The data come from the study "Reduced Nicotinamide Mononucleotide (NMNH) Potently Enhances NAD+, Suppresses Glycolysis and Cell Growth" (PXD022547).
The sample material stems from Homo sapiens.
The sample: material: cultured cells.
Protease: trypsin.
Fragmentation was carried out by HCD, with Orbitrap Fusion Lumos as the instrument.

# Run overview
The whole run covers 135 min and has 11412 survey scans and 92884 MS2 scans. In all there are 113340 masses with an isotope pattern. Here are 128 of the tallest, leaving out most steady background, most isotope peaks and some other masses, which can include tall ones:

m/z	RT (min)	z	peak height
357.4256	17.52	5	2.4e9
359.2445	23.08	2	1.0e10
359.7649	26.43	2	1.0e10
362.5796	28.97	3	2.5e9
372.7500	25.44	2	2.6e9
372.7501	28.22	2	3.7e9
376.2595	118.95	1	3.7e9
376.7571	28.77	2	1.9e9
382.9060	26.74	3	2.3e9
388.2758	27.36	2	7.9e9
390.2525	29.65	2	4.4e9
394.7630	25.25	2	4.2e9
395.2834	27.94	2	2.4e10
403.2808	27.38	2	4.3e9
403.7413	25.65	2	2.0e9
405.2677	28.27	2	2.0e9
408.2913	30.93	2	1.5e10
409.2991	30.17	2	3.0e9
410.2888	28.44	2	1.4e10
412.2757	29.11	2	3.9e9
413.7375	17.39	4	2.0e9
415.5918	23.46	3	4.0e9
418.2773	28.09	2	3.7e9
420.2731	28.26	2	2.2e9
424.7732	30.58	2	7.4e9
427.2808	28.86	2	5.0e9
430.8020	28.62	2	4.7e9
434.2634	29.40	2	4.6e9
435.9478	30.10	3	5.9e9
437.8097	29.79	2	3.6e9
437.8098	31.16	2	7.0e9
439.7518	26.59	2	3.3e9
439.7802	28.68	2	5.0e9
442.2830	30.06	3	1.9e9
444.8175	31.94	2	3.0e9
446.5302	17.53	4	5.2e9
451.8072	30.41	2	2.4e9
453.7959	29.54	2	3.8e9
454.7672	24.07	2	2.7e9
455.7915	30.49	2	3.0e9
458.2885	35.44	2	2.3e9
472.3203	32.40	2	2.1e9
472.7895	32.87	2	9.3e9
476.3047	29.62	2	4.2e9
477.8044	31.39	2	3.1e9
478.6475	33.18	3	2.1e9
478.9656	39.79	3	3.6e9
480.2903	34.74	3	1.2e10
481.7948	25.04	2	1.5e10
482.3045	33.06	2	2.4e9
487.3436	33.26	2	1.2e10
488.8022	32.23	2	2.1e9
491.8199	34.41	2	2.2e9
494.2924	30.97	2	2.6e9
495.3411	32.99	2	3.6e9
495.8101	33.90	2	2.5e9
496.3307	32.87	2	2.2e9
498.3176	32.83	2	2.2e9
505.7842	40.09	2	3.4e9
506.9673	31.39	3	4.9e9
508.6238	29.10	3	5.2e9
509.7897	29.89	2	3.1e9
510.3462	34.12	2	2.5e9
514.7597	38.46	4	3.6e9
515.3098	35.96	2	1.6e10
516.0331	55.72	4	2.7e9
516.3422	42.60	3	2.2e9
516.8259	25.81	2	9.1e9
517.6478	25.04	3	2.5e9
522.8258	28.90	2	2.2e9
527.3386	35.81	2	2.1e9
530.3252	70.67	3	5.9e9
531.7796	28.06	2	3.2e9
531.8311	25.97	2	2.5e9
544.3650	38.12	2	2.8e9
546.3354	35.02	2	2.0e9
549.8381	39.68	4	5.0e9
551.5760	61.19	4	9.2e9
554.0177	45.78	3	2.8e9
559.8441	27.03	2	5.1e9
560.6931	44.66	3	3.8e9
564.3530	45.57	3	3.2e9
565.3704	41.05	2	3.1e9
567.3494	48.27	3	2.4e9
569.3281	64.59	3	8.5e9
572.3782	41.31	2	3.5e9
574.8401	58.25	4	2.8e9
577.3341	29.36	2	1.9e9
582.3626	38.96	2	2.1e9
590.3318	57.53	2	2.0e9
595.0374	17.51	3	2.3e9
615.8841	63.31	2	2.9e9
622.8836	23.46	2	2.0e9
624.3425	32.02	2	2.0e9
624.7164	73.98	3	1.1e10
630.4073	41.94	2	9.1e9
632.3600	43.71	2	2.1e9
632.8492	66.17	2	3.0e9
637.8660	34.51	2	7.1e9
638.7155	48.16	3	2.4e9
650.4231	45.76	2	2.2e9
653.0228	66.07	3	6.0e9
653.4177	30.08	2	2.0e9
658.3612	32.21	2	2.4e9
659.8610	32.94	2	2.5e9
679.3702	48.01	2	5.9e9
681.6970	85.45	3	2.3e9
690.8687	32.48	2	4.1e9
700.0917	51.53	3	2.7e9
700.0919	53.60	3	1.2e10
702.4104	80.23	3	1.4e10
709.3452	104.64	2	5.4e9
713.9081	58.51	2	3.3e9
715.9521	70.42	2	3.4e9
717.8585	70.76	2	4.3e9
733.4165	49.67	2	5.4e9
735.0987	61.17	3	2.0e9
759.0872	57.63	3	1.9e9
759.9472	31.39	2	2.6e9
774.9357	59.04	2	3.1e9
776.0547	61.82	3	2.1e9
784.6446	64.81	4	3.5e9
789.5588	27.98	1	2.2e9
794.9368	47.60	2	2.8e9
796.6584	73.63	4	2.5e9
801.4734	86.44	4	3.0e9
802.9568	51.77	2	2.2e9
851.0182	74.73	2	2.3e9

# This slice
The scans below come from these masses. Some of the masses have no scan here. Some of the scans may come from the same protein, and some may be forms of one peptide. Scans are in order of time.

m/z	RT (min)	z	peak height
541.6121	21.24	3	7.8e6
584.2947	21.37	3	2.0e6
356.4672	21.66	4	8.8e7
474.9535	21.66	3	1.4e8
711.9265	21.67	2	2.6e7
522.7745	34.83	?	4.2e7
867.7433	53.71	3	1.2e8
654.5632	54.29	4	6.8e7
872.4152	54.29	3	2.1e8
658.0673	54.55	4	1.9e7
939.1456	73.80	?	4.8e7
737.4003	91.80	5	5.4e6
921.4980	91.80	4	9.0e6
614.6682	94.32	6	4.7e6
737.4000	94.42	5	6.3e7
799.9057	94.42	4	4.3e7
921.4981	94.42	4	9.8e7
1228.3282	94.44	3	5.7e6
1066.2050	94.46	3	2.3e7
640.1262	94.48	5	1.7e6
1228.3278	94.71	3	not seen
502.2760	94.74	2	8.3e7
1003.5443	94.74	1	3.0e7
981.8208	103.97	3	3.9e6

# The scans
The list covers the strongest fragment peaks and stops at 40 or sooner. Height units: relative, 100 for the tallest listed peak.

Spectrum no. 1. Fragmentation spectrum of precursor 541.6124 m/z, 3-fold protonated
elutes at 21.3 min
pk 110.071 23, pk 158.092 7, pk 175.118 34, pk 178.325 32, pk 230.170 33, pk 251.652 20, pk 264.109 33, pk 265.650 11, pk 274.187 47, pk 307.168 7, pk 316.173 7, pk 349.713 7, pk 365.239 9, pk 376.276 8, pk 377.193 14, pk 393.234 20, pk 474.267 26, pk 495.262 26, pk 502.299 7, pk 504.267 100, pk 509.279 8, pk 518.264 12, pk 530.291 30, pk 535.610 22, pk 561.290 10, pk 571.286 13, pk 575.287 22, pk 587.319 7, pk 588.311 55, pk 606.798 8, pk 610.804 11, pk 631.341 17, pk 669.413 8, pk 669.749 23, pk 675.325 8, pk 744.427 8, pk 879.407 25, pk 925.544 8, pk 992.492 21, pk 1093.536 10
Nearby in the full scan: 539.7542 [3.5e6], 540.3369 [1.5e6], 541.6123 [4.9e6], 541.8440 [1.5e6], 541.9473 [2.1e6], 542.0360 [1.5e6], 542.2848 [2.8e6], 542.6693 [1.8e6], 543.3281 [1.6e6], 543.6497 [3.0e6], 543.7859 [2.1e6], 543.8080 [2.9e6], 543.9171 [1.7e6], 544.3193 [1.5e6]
Annotated peaks:
m/z 588.311: y5
m/z 274.187: y2
m/z 175.118: y1
m/z 230.170: intact tag
m/z 530.291: b2
m/z 474.267: y4
m/z 879.407: y8
m/z 110.071: H immonium
m/z 575.287: b8^2
m/z 535.610: precursor-H2O^3
m/z 992.492: y9
m/z 393.234: b1
m/z 631.341: b3
m/z 571.286: y5-NH3
m/z 518.264: b7^2
m/z 610.804: b9^2
m/z 265.650: b2^2
m/z 1093.536: y10
m/z 365.239: a1
m/z 675.325: b10^2
m/z 744.427: b4
m/z 606.798: y11-H2O^2
m/z 316.173: b3^2
m/z 307.168: b3-H2O^2
m/z 502.299: a2
m/z 158.092: y1-NH3
Likeliest peptide: (+229.16)-YHTIN(-17.03)GHNAEVR (confidence 70%)

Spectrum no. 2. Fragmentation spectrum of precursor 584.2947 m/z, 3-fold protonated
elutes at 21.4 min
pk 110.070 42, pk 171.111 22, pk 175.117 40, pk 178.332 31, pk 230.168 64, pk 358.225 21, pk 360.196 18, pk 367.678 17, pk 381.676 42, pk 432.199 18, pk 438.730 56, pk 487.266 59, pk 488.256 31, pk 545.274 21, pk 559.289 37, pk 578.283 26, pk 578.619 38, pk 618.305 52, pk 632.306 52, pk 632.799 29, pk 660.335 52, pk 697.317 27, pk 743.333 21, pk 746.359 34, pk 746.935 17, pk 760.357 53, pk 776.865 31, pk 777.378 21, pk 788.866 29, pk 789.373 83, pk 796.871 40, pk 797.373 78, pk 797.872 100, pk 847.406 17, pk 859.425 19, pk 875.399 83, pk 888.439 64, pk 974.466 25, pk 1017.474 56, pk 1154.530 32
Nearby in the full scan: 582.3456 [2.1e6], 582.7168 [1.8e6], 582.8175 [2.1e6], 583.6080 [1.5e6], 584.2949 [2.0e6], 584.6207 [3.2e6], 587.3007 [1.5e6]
Annotated peaks:
m/z 875.399: b5
m/z 230.168: intact tag
m/z 487.266: b2
m/z 438.730: y8^2
m/z 760.357: y7-NH3
m/z 618.305: b3
m/z 632.306: y6-NH3
m/z 175.117: y1
m/z 578.619: precursor-NH3^3
m/z 746.359: b4
m/z 788.866: b12^2
m/z 632.799: y11^2
m/z 697.317: y12^2
m/z 578.283: precursor-H2O^3
m/z 974.466: b6
m/z 358.225: b1
m/z 545.274: y5-NH3
m/z 777.378: y7
m/z 859.425: y8-NH3
m/z 847.406: a5
Likeliest peptide: (+229.16)-QEMQEVQSSRSGR (confidence 99%)

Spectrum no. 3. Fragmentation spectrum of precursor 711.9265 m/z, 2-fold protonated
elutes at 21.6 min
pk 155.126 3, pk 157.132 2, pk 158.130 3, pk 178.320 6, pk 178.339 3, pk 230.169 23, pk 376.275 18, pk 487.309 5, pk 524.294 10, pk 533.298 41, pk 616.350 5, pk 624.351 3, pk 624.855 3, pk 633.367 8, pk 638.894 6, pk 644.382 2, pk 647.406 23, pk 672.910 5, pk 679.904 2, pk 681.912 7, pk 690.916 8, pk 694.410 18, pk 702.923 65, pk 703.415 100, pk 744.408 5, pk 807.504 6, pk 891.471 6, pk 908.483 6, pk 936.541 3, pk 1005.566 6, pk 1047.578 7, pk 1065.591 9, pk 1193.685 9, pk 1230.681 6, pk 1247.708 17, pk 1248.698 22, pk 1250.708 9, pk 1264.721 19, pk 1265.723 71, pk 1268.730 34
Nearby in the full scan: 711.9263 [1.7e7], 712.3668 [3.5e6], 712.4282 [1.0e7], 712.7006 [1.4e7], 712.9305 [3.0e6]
Annotated peaks:
m/z 703.415: precursor-NH3^2
m/z 702.923: precursor-H2O^2
m/z 230.169: intact tag
m/z 647.406: y6^2
m/z 376.275: y1
m/z 524.294: b6^2
m/z 1047.578: b6
m/z 638.894: y6-NH3^2
m/z 807.504: y4
m/z 891.471: b5
m/z 616.350: b3
m/z 487.309: b2
m/z 744.408: b4
m/z 936.541: y5
Likeliest peptide: EK(+229.16)EQFRK(+229.16) (confidence 98%)

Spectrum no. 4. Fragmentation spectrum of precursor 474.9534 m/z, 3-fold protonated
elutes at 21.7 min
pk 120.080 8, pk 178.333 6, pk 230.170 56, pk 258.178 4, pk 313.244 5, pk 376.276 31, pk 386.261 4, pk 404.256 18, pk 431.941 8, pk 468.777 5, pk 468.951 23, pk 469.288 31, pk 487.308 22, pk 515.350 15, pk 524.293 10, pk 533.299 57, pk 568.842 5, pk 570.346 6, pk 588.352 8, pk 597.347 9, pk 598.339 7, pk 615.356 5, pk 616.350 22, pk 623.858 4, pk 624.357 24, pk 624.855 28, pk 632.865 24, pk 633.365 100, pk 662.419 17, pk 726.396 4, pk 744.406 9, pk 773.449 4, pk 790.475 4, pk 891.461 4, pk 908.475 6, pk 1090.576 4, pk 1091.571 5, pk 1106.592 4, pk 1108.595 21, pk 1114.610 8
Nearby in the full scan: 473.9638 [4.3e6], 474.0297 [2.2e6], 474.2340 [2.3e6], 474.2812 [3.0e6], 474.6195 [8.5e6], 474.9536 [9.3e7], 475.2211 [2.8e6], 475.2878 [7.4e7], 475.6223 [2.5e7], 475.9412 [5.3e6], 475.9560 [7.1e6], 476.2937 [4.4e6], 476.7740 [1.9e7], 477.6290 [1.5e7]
The same neutral mass as scan 3, in a different charge state and at about the same time. Shared peaks include that scan's b2, b3, b4, b6^2 and y1.
Annotated peaks:
m/z 230.170: intact tag
m/z 376.276: y1
m/z 469.288: precursor-H2O^3+i
m/z 468.951: precursor-H2O^3
m/z 616.350: b3
m/z 487.308: b2
m/z 404.256: y4^2
m/z 662.419: y3-NH3
m/z 515.350: y2-NH3
m/z 524.293: b6^2
m/z 744.406: b4
m/z 588.352: a3
m/z 431.941: y6^3
m/z 120.080: F immonium
m/z 598.339: b3-H2O
m/z 468.777: y5^2
m/z 790.475: y4-NH3
m/z 258.178: y2-NH3^2
m/z 726.396: b4-H2O
Likeliest peptide: EK(+229.16)EQFRK(+229.16) (confidence 99%)

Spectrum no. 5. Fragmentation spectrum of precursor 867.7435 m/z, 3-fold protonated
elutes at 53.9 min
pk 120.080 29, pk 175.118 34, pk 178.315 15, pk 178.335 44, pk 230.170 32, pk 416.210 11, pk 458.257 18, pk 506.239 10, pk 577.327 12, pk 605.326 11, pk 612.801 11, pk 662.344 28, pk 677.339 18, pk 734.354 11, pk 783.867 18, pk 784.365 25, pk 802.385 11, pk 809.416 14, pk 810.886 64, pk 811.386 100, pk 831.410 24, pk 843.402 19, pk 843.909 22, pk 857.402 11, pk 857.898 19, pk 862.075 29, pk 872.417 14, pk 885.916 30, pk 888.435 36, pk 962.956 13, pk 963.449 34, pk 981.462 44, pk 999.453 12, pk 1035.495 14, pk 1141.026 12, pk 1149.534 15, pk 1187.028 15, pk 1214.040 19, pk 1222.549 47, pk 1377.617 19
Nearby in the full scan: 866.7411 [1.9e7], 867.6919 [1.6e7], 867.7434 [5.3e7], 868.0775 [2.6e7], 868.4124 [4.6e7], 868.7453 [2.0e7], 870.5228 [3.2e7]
Annotated peaks:
m/z 811.386: y17^2+i
m/z 810.886: y17^2
m/z 981.462: b8
m/z 888.435: y9
m/z 963.449: b8-H2O
m/z 175.118: y1
m/z 230.170: intact tag
m/z 885.916: b17^2
m/z 120.080: F immonium
m/z 862.075: precursor-NH3^3
m/z 662.344: b5
m/z 784.365: b15^2+i
m/z 831.410: y8
m/z 857.898: b16^2+i
m/z 1377.617: y15
m/z 783.867: b15^2
m/z 458.257: b3
m/z 677.339: y6
m/z 1149.534: y11
m/z 809.416: b6
m/z 1035.495: y10
m/z 962.956: b19^2
m/z 577.327: a4
m/z 416.210: y8^2
m/z 857.402: b16^2
m/z 612.801: b10^2
m/z 605.326: b4
m/z 734.354: y7
m/z 506.239: y4-NH3
Likeliest peptide: (+229.16)-GGNFGFGDSRGGGGNFGPGPGSNFR (confidence 99%)

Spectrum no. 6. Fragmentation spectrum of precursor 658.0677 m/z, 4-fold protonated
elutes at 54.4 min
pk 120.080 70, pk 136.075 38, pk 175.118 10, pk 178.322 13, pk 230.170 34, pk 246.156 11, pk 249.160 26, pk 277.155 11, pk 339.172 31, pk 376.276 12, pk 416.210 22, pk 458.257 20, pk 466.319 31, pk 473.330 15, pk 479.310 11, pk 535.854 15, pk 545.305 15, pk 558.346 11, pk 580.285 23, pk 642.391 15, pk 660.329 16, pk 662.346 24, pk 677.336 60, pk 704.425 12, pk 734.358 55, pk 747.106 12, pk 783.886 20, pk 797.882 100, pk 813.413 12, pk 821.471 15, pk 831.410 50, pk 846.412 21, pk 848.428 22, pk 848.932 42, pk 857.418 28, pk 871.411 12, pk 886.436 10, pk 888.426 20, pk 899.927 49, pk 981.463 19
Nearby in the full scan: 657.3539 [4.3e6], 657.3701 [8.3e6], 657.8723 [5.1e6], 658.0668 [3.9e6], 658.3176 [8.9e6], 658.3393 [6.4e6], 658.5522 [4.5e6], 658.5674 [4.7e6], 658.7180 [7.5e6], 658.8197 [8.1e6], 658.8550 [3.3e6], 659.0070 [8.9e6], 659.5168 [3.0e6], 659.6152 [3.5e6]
Annotated peaks:
m/z 797.882: b15^2
m/z 120.080: F immonium
m/z 677.336: y6
m/z 734.358: y7
m/z 831.410: y8
m/z 899.927: b17^2
m/z 230.170: intact tag
m/z 339.172: y6^2
m/z 662.346: b5
m/z 580.285: y5
m/z 416.210: y8^2
m/z 848.428: b7-H2O
m/z 888.426: y9
m/z 458.257: b3
m/z 981.463: b8
m/z 871.411: b16^2
m/z 175.118: y1
Likeliest peptide: (+229.16)-GGNFGFGDSR(+28.03)GGGGNFGPGPGSNFR (confidence 35%)

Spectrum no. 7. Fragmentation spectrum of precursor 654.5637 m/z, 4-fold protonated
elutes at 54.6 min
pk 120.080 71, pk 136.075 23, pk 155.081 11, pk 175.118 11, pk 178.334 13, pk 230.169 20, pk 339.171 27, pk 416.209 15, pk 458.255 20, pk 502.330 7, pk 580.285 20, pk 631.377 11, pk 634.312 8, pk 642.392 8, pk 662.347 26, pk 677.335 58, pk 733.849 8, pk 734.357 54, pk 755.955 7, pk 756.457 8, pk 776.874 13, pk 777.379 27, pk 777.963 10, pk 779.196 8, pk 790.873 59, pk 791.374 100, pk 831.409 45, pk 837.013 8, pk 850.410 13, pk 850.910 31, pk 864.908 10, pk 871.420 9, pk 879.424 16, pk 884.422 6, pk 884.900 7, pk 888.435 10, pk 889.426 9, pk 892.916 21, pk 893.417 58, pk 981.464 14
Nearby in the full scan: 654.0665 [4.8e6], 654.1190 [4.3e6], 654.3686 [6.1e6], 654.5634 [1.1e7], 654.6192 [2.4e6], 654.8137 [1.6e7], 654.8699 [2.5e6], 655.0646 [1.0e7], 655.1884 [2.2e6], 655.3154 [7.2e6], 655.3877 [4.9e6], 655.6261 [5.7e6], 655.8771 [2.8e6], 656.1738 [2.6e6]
Annotated peaks:
m/z 791.374: b15^2+i
m/z 120.080: F immonium
m/z 790.873: b15^2
m/z 677.335: y6
m/z 734.357: y7
m/z 831.409: y8
m/z 339.171: y6^2
m/z 662.347: b5
m/z 892.916: b17^2
m/z 230.169: intact tag
m/z 458.255: b3
m/z 580.285: y5
m/z 416.209: y8^2
m/z 981.464: b8
m/z 155.081: GP internal
m/z 175.118: y1
m/z 888.435: y9
m/z 733.849: b14^2
Likeliest peptide: (+229.16)-GGNFGFGDSR(+14.02)GGGGNFGPGPGSNFR (confidence 35%)

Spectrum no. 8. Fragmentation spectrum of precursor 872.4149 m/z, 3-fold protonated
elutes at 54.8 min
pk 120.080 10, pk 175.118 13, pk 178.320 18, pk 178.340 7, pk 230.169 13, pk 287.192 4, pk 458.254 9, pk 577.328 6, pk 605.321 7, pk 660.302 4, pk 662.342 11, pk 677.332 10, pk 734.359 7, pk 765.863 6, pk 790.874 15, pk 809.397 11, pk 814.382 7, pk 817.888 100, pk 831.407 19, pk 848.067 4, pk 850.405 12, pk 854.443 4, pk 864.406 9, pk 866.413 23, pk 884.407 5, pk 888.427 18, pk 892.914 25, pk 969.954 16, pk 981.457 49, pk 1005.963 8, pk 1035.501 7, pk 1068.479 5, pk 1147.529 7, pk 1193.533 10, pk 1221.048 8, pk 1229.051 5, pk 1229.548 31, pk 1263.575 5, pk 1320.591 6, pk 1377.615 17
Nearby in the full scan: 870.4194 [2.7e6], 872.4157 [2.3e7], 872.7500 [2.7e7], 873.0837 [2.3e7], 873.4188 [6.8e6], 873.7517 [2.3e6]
Compared with scan 5, the neutral mass is about 14.01 Da heavier. The peaks in common include scan 5's b8, y1, y6, y7, y8, y9, y10 and y15. Moved by the same mass, divided by the ion's charge: that scan's b15^2 to 790.874, b16^2 to 864.406, b17^2 to 892.914, b19^2 to 969.954, y17^2 to 817.888.
Annotated peaks:
m/z 817.888: y17^2
m/z 981.457: b8
m/z 892.914: b17^2
m/z 866.413: precursor-H2O^3
m/z 831.407: y8
m/z 888.427: y9
m/z 1377.615: y15
m/z 969.954: b19^2
m/z 790.874: b15^2
m/z 230.169: intact tag
m/z 175.118: y1
m/z 809.397: b6
m/z 662.342: b5
m/z 120.080: F immonium
m/z 677.332: y6
m/z 458.254: b3
m/z 864.406: b16^2
m/z 1221.048: b24^2
m/z 1005.963: y21^2
m/z 605.321: b4
m/z 1147.529: b23^2
m/z 814.382: y8-NH3
m/z 734.359: y7
m/z 1035.501: y10
m/z 765.863: y16-NH3^2
m/z 577.328: a4
m/z 1320.591: y14
m/z 1068.479: b9
m/z 884.407: b17-NH3^2
m/z 1263.575: y13
m/z 287.192: b1
m/z 660.302: y6-NH3
Likeliest peptide: (+229.16)-GGNFGFGDSR(+14.02)GGGGNFGPGPGSNFR (confidence 90%)

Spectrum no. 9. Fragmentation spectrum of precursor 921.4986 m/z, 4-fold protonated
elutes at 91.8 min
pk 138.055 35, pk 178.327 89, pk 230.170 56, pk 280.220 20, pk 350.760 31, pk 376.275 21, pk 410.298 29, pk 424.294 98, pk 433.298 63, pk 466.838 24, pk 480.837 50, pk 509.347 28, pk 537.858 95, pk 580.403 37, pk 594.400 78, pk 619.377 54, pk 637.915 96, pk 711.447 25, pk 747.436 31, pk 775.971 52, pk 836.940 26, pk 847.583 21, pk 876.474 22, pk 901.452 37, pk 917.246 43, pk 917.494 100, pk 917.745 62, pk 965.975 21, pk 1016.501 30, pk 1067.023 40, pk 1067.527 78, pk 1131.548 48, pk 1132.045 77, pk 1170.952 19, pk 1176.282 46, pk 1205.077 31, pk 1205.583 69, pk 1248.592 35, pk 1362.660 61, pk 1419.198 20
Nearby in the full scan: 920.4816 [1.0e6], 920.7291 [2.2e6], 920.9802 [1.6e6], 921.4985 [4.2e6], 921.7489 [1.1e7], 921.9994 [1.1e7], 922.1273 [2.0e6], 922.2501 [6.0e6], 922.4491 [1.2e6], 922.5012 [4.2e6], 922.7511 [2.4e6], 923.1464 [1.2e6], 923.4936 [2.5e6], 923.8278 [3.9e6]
Annotated peaks:
m/z 917.494: precursor-NH3^4+i
m/z 424.294: b3^2
m/z 637.915: b8^2
m/z 537.858: b6^2
m/z 594.400: b7^2
m/z 1067.527: y15^2+i
m/z 1132.045: y16^2+i
m/z 1205.583: y17^2+i
m/z 433.298: y2
m/z 917.745: precursor-NH3^4+2i
m/z 230.170: intact tag
m/z 619.377: y3
m/z 775.971: b10^2
m/z 480.837: b4^2
m/z 1131.548: y16^2
m/z 917.246: precursor-NH3^4
m/z 1067.023: y15^2
m/z 901.452: y12^2
m/z 1248.592: y18^2
m/z 1205.077: y17^2
m/z 747.436: y4
m/z 350.760: b2^2
m/z 1016.501: y14^2
m/z 509.347: b5^2
m/z 836.940: y11^2
m/z 711.447: b9^2
m/z 876.474: y5
m/z 847.583: b3
m/z 376.275: y1
m/z 965.975: y13^2
Likeliest peptide: (+229.16)-K(+229.16)LFIGGLSFETTEESLRNYYEQWGK(+229.16) (confidence 99%)

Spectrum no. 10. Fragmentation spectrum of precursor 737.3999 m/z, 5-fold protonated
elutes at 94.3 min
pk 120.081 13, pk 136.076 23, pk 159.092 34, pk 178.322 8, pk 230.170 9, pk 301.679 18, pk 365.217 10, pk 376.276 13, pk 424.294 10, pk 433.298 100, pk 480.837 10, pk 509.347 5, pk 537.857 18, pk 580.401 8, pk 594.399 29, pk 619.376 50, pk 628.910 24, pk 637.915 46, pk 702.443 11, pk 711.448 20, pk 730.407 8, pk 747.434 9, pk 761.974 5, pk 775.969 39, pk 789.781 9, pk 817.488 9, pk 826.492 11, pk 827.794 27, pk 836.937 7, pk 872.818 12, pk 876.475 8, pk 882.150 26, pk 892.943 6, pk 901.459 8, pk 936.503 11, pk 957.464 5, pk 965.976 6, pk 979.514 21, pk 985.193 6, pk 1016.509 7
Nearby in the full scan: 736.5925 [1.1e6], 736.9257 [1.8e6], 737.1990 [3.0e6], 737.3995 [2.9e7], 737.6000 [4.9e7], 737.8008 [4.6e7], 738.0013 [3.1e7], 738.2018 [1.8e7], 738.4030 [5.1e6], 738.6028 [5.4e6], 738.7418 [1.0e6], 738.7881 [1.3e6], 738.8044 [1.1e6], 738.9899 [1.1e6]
Same neutral mass as scan 9, in a different charge state, but 2 min later. Recurring here: that scan's y2, y3, y4, y5, y11^2, y12^2, y13^2 and y14^2.
Annotated peaks:
m/z 433.298: y2
m/z 619.376: y3
m/z 637.915: b8^2
m/z 775.969: b10^2
m/z 159.092: W immonium
m/z 594.399: b7^2
m/z 827.794: b18^3
m/z 882.150: b19^3
m/z 628.910: b8-H2O^2
m/z 136.076: Y immonium
m/z 979.514: b21^3
m/z 711.448: b9^2
m/z 537.857: b6^2
m/z 301.679: y3-NH3^2
m/z 376.276: y1
m/z 120.081: F immonium
m/z 826.492: b11^2
m/z 702.443: b9-H2O^2
m/z 936.503: b20^3
m/z 424.294: b3^2
m/z 480.837: b4^2
m/z 817.488: b11-H2O^2
m/z 747.434: y4
m/z 789.781: b17^3
m/z 230.170: intact tag
m/z 876.475: y5
m/z 901.459: y12^2
m/z 730.407: y4-NH3
m/z 1016.509: y14^2
m/z 836.937: y11^2
m/z 965.976: y13^2
m/z 892.943: y12-NH3^2
m/z 509.347: b5^2
m/z 957.464: y13-NH3^2
Likeliest peptide: (+229.16)-K(+229.16)LFIGGLSFETTEESLRNYYEQWGK(+229.16) (confidence 99%)

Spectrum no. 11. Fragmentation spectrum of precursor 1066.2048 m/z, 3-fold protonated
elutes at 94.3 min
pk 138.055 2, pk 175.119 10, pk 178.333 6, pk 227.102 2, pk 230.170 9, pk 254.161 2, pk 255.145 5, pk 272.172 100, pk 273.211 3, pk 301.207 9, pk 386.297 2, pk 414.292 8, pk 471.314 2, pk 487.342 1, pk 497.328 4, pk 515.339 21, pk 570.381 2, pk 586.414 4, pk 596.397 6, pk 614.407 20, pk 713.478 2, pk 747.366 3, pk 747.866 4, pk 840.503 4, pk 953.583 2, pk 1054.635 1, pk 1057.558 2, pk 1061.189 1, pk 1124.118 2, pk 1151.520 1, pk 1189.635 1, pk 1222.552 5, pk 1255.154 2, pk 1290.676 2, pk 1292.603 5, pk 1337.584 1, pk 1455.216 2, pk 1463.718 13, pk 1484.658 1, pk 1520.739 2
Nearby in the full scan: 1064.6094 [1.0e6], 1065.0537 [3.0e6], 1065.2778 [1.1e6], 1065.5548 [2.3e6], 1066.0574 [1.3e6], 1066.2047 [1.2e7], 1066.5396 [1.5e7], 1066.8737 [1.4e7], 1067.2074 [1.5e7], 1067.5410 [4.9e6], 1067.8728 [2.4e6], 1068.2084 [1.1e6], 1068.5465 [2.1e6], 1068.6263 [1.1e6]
Annotated peaks:
m/z 272.172: y2
m/z 515.339: b3
m/z 614.407: b4
m/z 175.119: y1
m/z 230.170: intact tag
m/z 301.207: b1
m/z 414.292: b2
m/z 596.397: b4-H2O
m/z 255.145: y2-NH3
m/z 840.503: b6
m/z 747.866: y11^2+i
m/z 586.414: a4
m/z 497.328: b3-H2O
m/z 747.366: y11^2
m/z 273.211: a1
m/z 953.583: b7
m/z 254.161: y2-H2O
m/z 386.297: a2
m/z 227.102: PE internal
m/z 1054.635: b8
m/z 487.342: a3
Likeliest peptide: (+229.16)-ALTVPELTQQMFDAK(+229.16)NMMAAC(+57.02)DPR (confidence 90%)

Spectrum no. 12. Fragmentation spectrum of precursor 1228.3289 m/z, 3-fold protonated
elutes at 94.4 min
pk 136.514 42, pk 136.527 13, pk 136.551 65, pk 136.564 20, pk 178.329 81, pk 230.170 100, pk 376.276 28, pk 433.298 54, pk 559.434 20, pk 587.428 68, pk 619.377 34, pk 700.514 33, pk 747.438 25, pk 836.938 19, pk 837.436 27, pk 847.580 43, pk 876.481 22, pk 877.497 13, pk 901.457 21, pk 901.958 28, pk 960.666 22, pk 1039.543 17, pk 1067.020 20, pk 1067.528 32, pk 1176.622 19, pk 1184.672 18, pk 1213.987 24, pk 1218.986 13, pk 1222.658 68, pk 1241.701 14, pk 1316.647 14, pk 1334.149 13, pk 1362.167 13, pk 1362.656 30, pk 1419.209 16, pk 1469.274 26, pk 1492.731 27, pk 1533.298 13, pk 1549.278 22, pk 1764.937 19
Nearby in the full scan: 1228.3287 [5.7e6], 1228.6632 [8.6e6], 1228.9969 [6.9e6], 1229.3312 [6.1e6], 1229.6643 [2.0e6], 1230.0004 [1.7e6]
The same neutral mass as scan 9, in a different charge state, but 3 min later. The peaks in common include scan 9's y1, y2, y3, y4, y5, y11^2, y12^2 and y15^2.
Annotated peaks:
m/z 230.170: intact tag
m/z 587.428: b1
m/z 1222.658: precursor-NH3^3
m/z 433.298: y2
m/z 847.580: b3
m/z 619.377: y3
m/z 700.514: b2
m/z 1067.528: y15^2+i
m/z 901.958: y12^2+i
m/z 376.276: y1
m/z 837.436: y11^2+i
m/z 747.438: y4
m/z 960.666: b4
m/z 876.481: y5
m/z 901.457: y12^2
m/z 559.434: a1
m/z 1067.020: y15^2
m/z 836.938: y11^2
m/z 1039.543: y6
m/z 1316.647: y8
m/z 1362.167: y21^2
Likeliest peptide: (+229.16)-K(+229.16)LFIGGLSFETTEESLRNYYEQWGK(+229.16) (confidence 99%)

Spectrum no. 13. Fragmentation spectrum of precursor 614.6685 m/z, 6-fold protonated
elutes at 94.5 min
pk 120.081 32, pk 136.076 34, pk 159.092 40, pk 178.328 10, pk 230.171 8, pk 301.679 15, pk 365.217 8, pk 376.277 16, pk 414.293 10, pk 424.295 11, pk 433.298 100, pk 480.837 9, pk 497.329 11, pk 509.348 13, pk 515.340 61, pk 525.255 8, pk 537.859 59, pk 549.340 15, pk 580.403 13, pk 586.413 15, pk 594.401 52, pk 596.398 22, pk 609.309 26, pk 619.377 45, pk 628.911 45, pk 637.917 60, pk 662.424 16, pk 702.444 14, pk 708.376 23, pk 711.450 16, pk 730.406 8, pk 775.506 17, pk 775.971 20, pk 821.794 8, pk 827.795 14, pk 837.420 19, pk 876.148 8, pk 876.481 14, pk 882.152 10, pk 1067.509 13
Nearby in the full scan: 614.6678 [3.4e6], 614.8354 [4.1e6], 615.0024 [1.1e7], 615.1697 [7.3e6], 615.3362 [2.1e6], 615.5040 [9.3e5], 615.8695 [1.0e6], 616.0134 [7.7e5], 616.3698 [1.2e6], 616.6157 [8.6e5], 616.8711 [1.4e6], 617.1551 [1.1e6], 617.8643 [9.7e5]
The same neutral mass as scan 9, in a different charge state, but 3 min later. Shared peaks include scan 9's b7^2, b8^2, b9^2, b10^2, y1, y2, y3 and y5.
Annotated peaks:
m/z 433.298: y2
m/z 637.917: b8^2
m/z 537.859: b6^2
m/z 594.401: b7^2
m/z 619.377: y3
m/z 628.911: b8-H2O^2
m/z 159.092: W immonium
m/z 136.076: Y immonium
m/z 120.081: F immonium
m/z 775.971: b10^2
m/z 376.277: y1
m/z 711.450: b9^2
m/z 301.679: y3-NH3^2
m/z 827.795: b18^3
m/z 876.481: y5
m/z 702.444: b9-H2O^2
m/z 509.348: b5^2
m/z 424.295: b3^2
m/z 882.152: b19^3
m/z 480.837: b4^2
m/z 730.406: y4-NH3
m/z 230.171: intact tag
Likeliest peptide: (+229.16)-K(+229.16)LFIGGLSFETTEESLRNYYEQWGK(+229.16) (confidence 99%)

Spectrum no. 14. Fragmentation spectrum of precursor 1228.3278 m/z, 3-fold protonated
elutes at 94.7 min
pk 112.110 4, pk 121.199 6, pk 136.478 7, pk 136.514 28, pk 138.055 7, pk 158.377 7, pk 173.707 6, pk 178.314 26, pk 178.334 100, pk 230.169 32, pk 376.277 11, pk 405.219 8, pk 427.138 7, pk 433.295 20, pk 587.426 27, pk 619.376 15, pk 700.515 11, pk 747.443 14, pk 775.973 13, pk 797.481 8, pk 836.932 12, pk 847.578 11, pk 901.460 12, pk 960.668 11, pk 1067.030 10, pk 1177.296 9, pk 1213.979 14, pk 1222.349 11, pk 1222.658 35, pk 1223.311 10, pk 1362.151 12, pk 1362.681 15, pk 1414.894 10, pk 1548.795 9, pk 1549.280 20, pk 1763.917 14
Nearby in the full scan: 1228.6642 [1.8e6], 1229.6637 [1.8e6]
Same neutral mass as scan 10, in a different charge state and at about the same time. Shared peaks include scan 10's b10^2, y1, y2, y3, y4, y11^2 and y12^2.
Annotated peaks:
m/z 1222.658: precursor-NH3^3
m/z 230.169: intact tag
m/z 587.426: b1
m/z 433.295: y2
m/z 619.376: y3
m/z 747.443: y4
m/z 775.973: b10^2
m/z 901.460: y12^2
m/z 836.932: y11^2
m/z 1362.151: y21^2
m/z 847.578: b3
m/z 960.668: b4
m/z 376.277: y1
m/z 1222.349: precursor-H2O^3
m/z 700.515: b2
m/z 1067.030: y15^2
m/z 1548.795: y24^2
Likeliest peptide: (+229.16)-K(+229.16)LFIGGLSFETTEESLRNYYEQWGK(+229.16) (confidence 90%)

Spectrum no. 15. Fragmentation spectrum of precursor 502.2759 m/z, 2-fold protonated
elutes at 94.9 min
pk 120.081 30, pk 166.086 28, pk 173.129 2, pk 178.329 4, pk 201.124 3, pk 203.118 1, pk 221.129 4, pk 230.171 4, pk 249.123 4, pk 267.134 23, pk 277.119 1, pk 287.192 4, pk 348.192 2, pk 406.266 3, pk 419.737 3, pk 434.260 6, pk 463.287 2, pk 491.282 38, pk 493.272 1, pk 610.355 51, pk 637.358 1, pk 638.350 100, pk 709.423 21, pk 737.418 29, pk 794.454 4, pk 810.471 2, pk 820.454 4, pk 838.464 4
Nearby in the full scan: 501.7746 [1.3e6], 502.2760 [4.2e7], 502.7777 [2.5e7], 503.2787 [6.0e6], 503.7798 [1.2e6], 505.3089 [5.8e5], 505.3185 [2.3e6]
Annotated peaks:
m/z 638.350: b4
m/z 610.355: a4
m/z 491.282: b3
m/z 120.081: F immonium
m/z 737.418: b5
m/z 166.086: y1
m/z 267.134: y2
m/z 709.423: a5
m/z 434.260: b2
m/z 838.464: b6
m/z 249.123: y2-H2O
m/z 820.454: b6-H2O
m/z 287.192: b1
m/z 230.171: intact tag
m/z 201.124: VT internal
m/z 406.266: a2
m/z 810.471: a6
m/z 348.192: y3-H2O
m/z 463.287: a3
m/z 173.129: VT-CO internal
m/z 493.272: precursor-H2O^2
Likeliest peptide: (+229.16)-GFGFVTF (confidence 99%)

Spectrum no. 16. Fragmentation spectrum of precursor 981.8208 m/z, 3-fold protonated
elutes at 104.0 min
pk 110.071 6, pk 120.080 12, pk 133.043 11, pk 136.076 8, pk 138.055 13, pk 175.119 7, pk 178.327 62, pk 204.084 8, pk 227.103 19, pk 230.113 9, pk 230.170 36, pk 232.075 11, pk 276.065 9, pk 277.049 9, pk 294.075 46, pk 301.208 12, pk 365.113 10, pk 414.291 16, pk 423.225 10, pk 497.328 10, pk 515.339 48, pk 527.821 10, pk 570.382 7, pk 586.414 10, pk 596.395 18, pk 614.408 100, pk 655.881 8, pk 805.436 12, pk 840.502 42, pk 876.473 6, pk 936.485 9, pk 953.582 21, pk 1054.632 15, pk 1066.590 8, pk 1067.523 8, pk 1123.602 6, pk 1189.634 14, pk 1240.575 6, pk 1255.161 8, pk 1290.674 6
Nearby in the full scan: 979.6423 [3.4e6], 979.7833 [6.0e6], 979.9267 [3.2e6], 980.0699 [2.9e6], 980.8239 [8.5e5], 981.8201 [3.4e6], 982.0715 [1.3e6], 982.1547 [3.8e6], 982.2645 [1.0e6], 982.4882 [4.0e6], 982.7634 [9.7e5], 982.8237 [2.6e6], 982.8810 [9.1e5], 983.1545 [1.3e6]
Against scan 11, the neutral mass is about 253.15 Da lighter. Recurring here: that scan's b1, b2, b3, b4, b6, b7 and b8.
Annotated peaks:
m/z 614.408: b4
m/z 515.339: b3
m/z 294.075: y2
m/z 840.502: b6
m/z 230.170: intact tag
m/z 953.582: b7
m/z 227.103: PE internal
m/z 596.395: b4-H2O
m/z 414.291: b2
m/z 1054.632: b8
m/z 120.080: F immonium
m/z 301.208: b1
m/z 133.043: C(cam) immonium
m/z 232.075: AC(+57.02) internal
m/z 586.414: a4
m/z 497.328: b3-H2O
m/z 365.113: y3
m/z 230.113: TQ internal
m/z 276.065: y2-H2O
m/z 1066.590: b15^2
m/z 1240.575: y9
Likeliest peptide: (+229.16)-ALTVPELTQQMFDAK(+229.16)NMMAAC(+57.02)D (confidence 99%)

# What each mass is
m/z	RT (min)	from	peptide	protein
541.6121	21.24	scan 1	(+229.16)-YHTIN(-17.03)GHNAEVR (uncertain)	HNRNPA2B1, if the peptide is right
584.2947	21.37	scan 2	(+229.16)-QEMQEVQSSRSGR	HNRNPA2B1
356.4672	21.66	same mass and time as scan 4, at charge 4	EK(+229.16)EQFRK(+229.16)	HNRNPA2B1
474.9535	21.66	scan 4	EK(+229.16)EQFRK(+229.16)	HNRNPA2B1
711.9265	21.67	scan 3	EK(+229.16)EQFRK(+229.16)	HNRNPA2B1
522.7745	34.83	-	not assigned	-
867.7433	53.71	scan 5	(+229.16)-GGNFGFGDSRGGGGNFGPGPGSNFR	HNRNPA2B1
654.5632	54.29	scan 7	(+229.16)-GGNFGFGDSR(+14.02)GGGGNFGPGPGSNFR (only a guess)	HNRNPA2B1, if the peptide is right
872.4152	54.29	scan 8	(+229.16)-GGNFGFGDSR(+14.02)GGGGNFGPGPGSNFR	HNRNPA2B1
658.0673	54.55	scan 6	(+229.16)-GGNFGFGDSR(+28.03)GGGGNFGPGPGSNFR (only a guess)	HNRNPA2B1, if the peptide is right
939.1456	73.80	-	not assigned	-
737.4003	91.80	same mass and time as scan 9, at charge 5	(+229.16)-K(+229.16)LFIGGLSFETTEESLRNYYEQWGK(+229.16)	HNRNPA2B1
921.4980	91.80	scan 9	(+229.16)-K(+229.16)LFIGGLSFETTEESLRNYYEQWGK(+229.16)	HNRNPA2B1
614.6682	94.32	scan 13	(+229.16)-K(+229.16)LFIGGLSFETTEESLRNYYEQWGK(+229.16)	HNRNPA2B1
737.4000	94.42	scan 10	(+229.16)-K(+229.16)LFIGGLSFETTEESLRNYYEQWGK(+229.16)	HNRNPA2B1
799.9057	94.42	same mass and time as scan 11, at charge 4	(+229.16)-ALTVPELTQQMFDAK(+229.16)NMMAAC(+57.02)DPR	TUBB4B (or a close relative)
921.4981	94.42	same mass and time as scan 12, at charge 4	(+229.16)-K(+229.16)LFIGGLSFETTEESLRNYYEQWGK(+229.16)	HNRNPA2B1
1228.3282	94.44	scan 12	(+229.16)-K(+229.16)LFIGGLSFETTEESLRNYYEQWGK(+229.16)	HNRNPA2B1
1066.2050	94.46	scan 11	(+229.16)-ALTVPELTQQMFDAK(+229.16)NMMAAC(+57.02)DPR	TUBB4B (or a close relative)
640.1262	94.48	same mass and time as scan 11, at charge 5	(+229.16)-ALTVPELTQQMFDAK(+229.16)NMMAAC(+57.02)DPR	TUBB4B (or a close relative)
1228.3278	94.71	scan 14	(+229.16)-K(+229.16)LFIGGLSFETTEESLRNYYEQWGK(+229.16)	HNRNPA2B1
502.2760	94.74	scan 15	(+229.16)-GFGFVTF	HNRNPA2B1 (or a close relative)
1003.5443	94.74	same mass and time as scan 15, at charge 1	(+229.16)-GFGFVTF	HNRNPA2B1 (or a close relative)
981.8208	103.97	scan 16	(+229.16)-ALTVPELTQQMFDAK(+229.16)NMMAAC(+57.02)D	TUBB4B (or a close relative)

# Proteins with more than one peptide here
- Scans 2, 3, 4, 5, 8, 9, 10, 12, 13, 14 and 15: 5 peptides of Heterogeneous nuclear ribonucleoproteins A2/B1 (HNRNPA2B1, P22626). These scans cover residues 16-46, 63-69 and 191-228 of its 353 residues. 1 of the peptides could also come from a close relative. Scans 1, 6 and 7 may belong here too.
- Scans 11 and 16: 2 peptides of Tubulin beta-4B chain (TUBB4B, P68371). These scans cover residues 283-306 of its 445 residues. Each could also come from a close relative.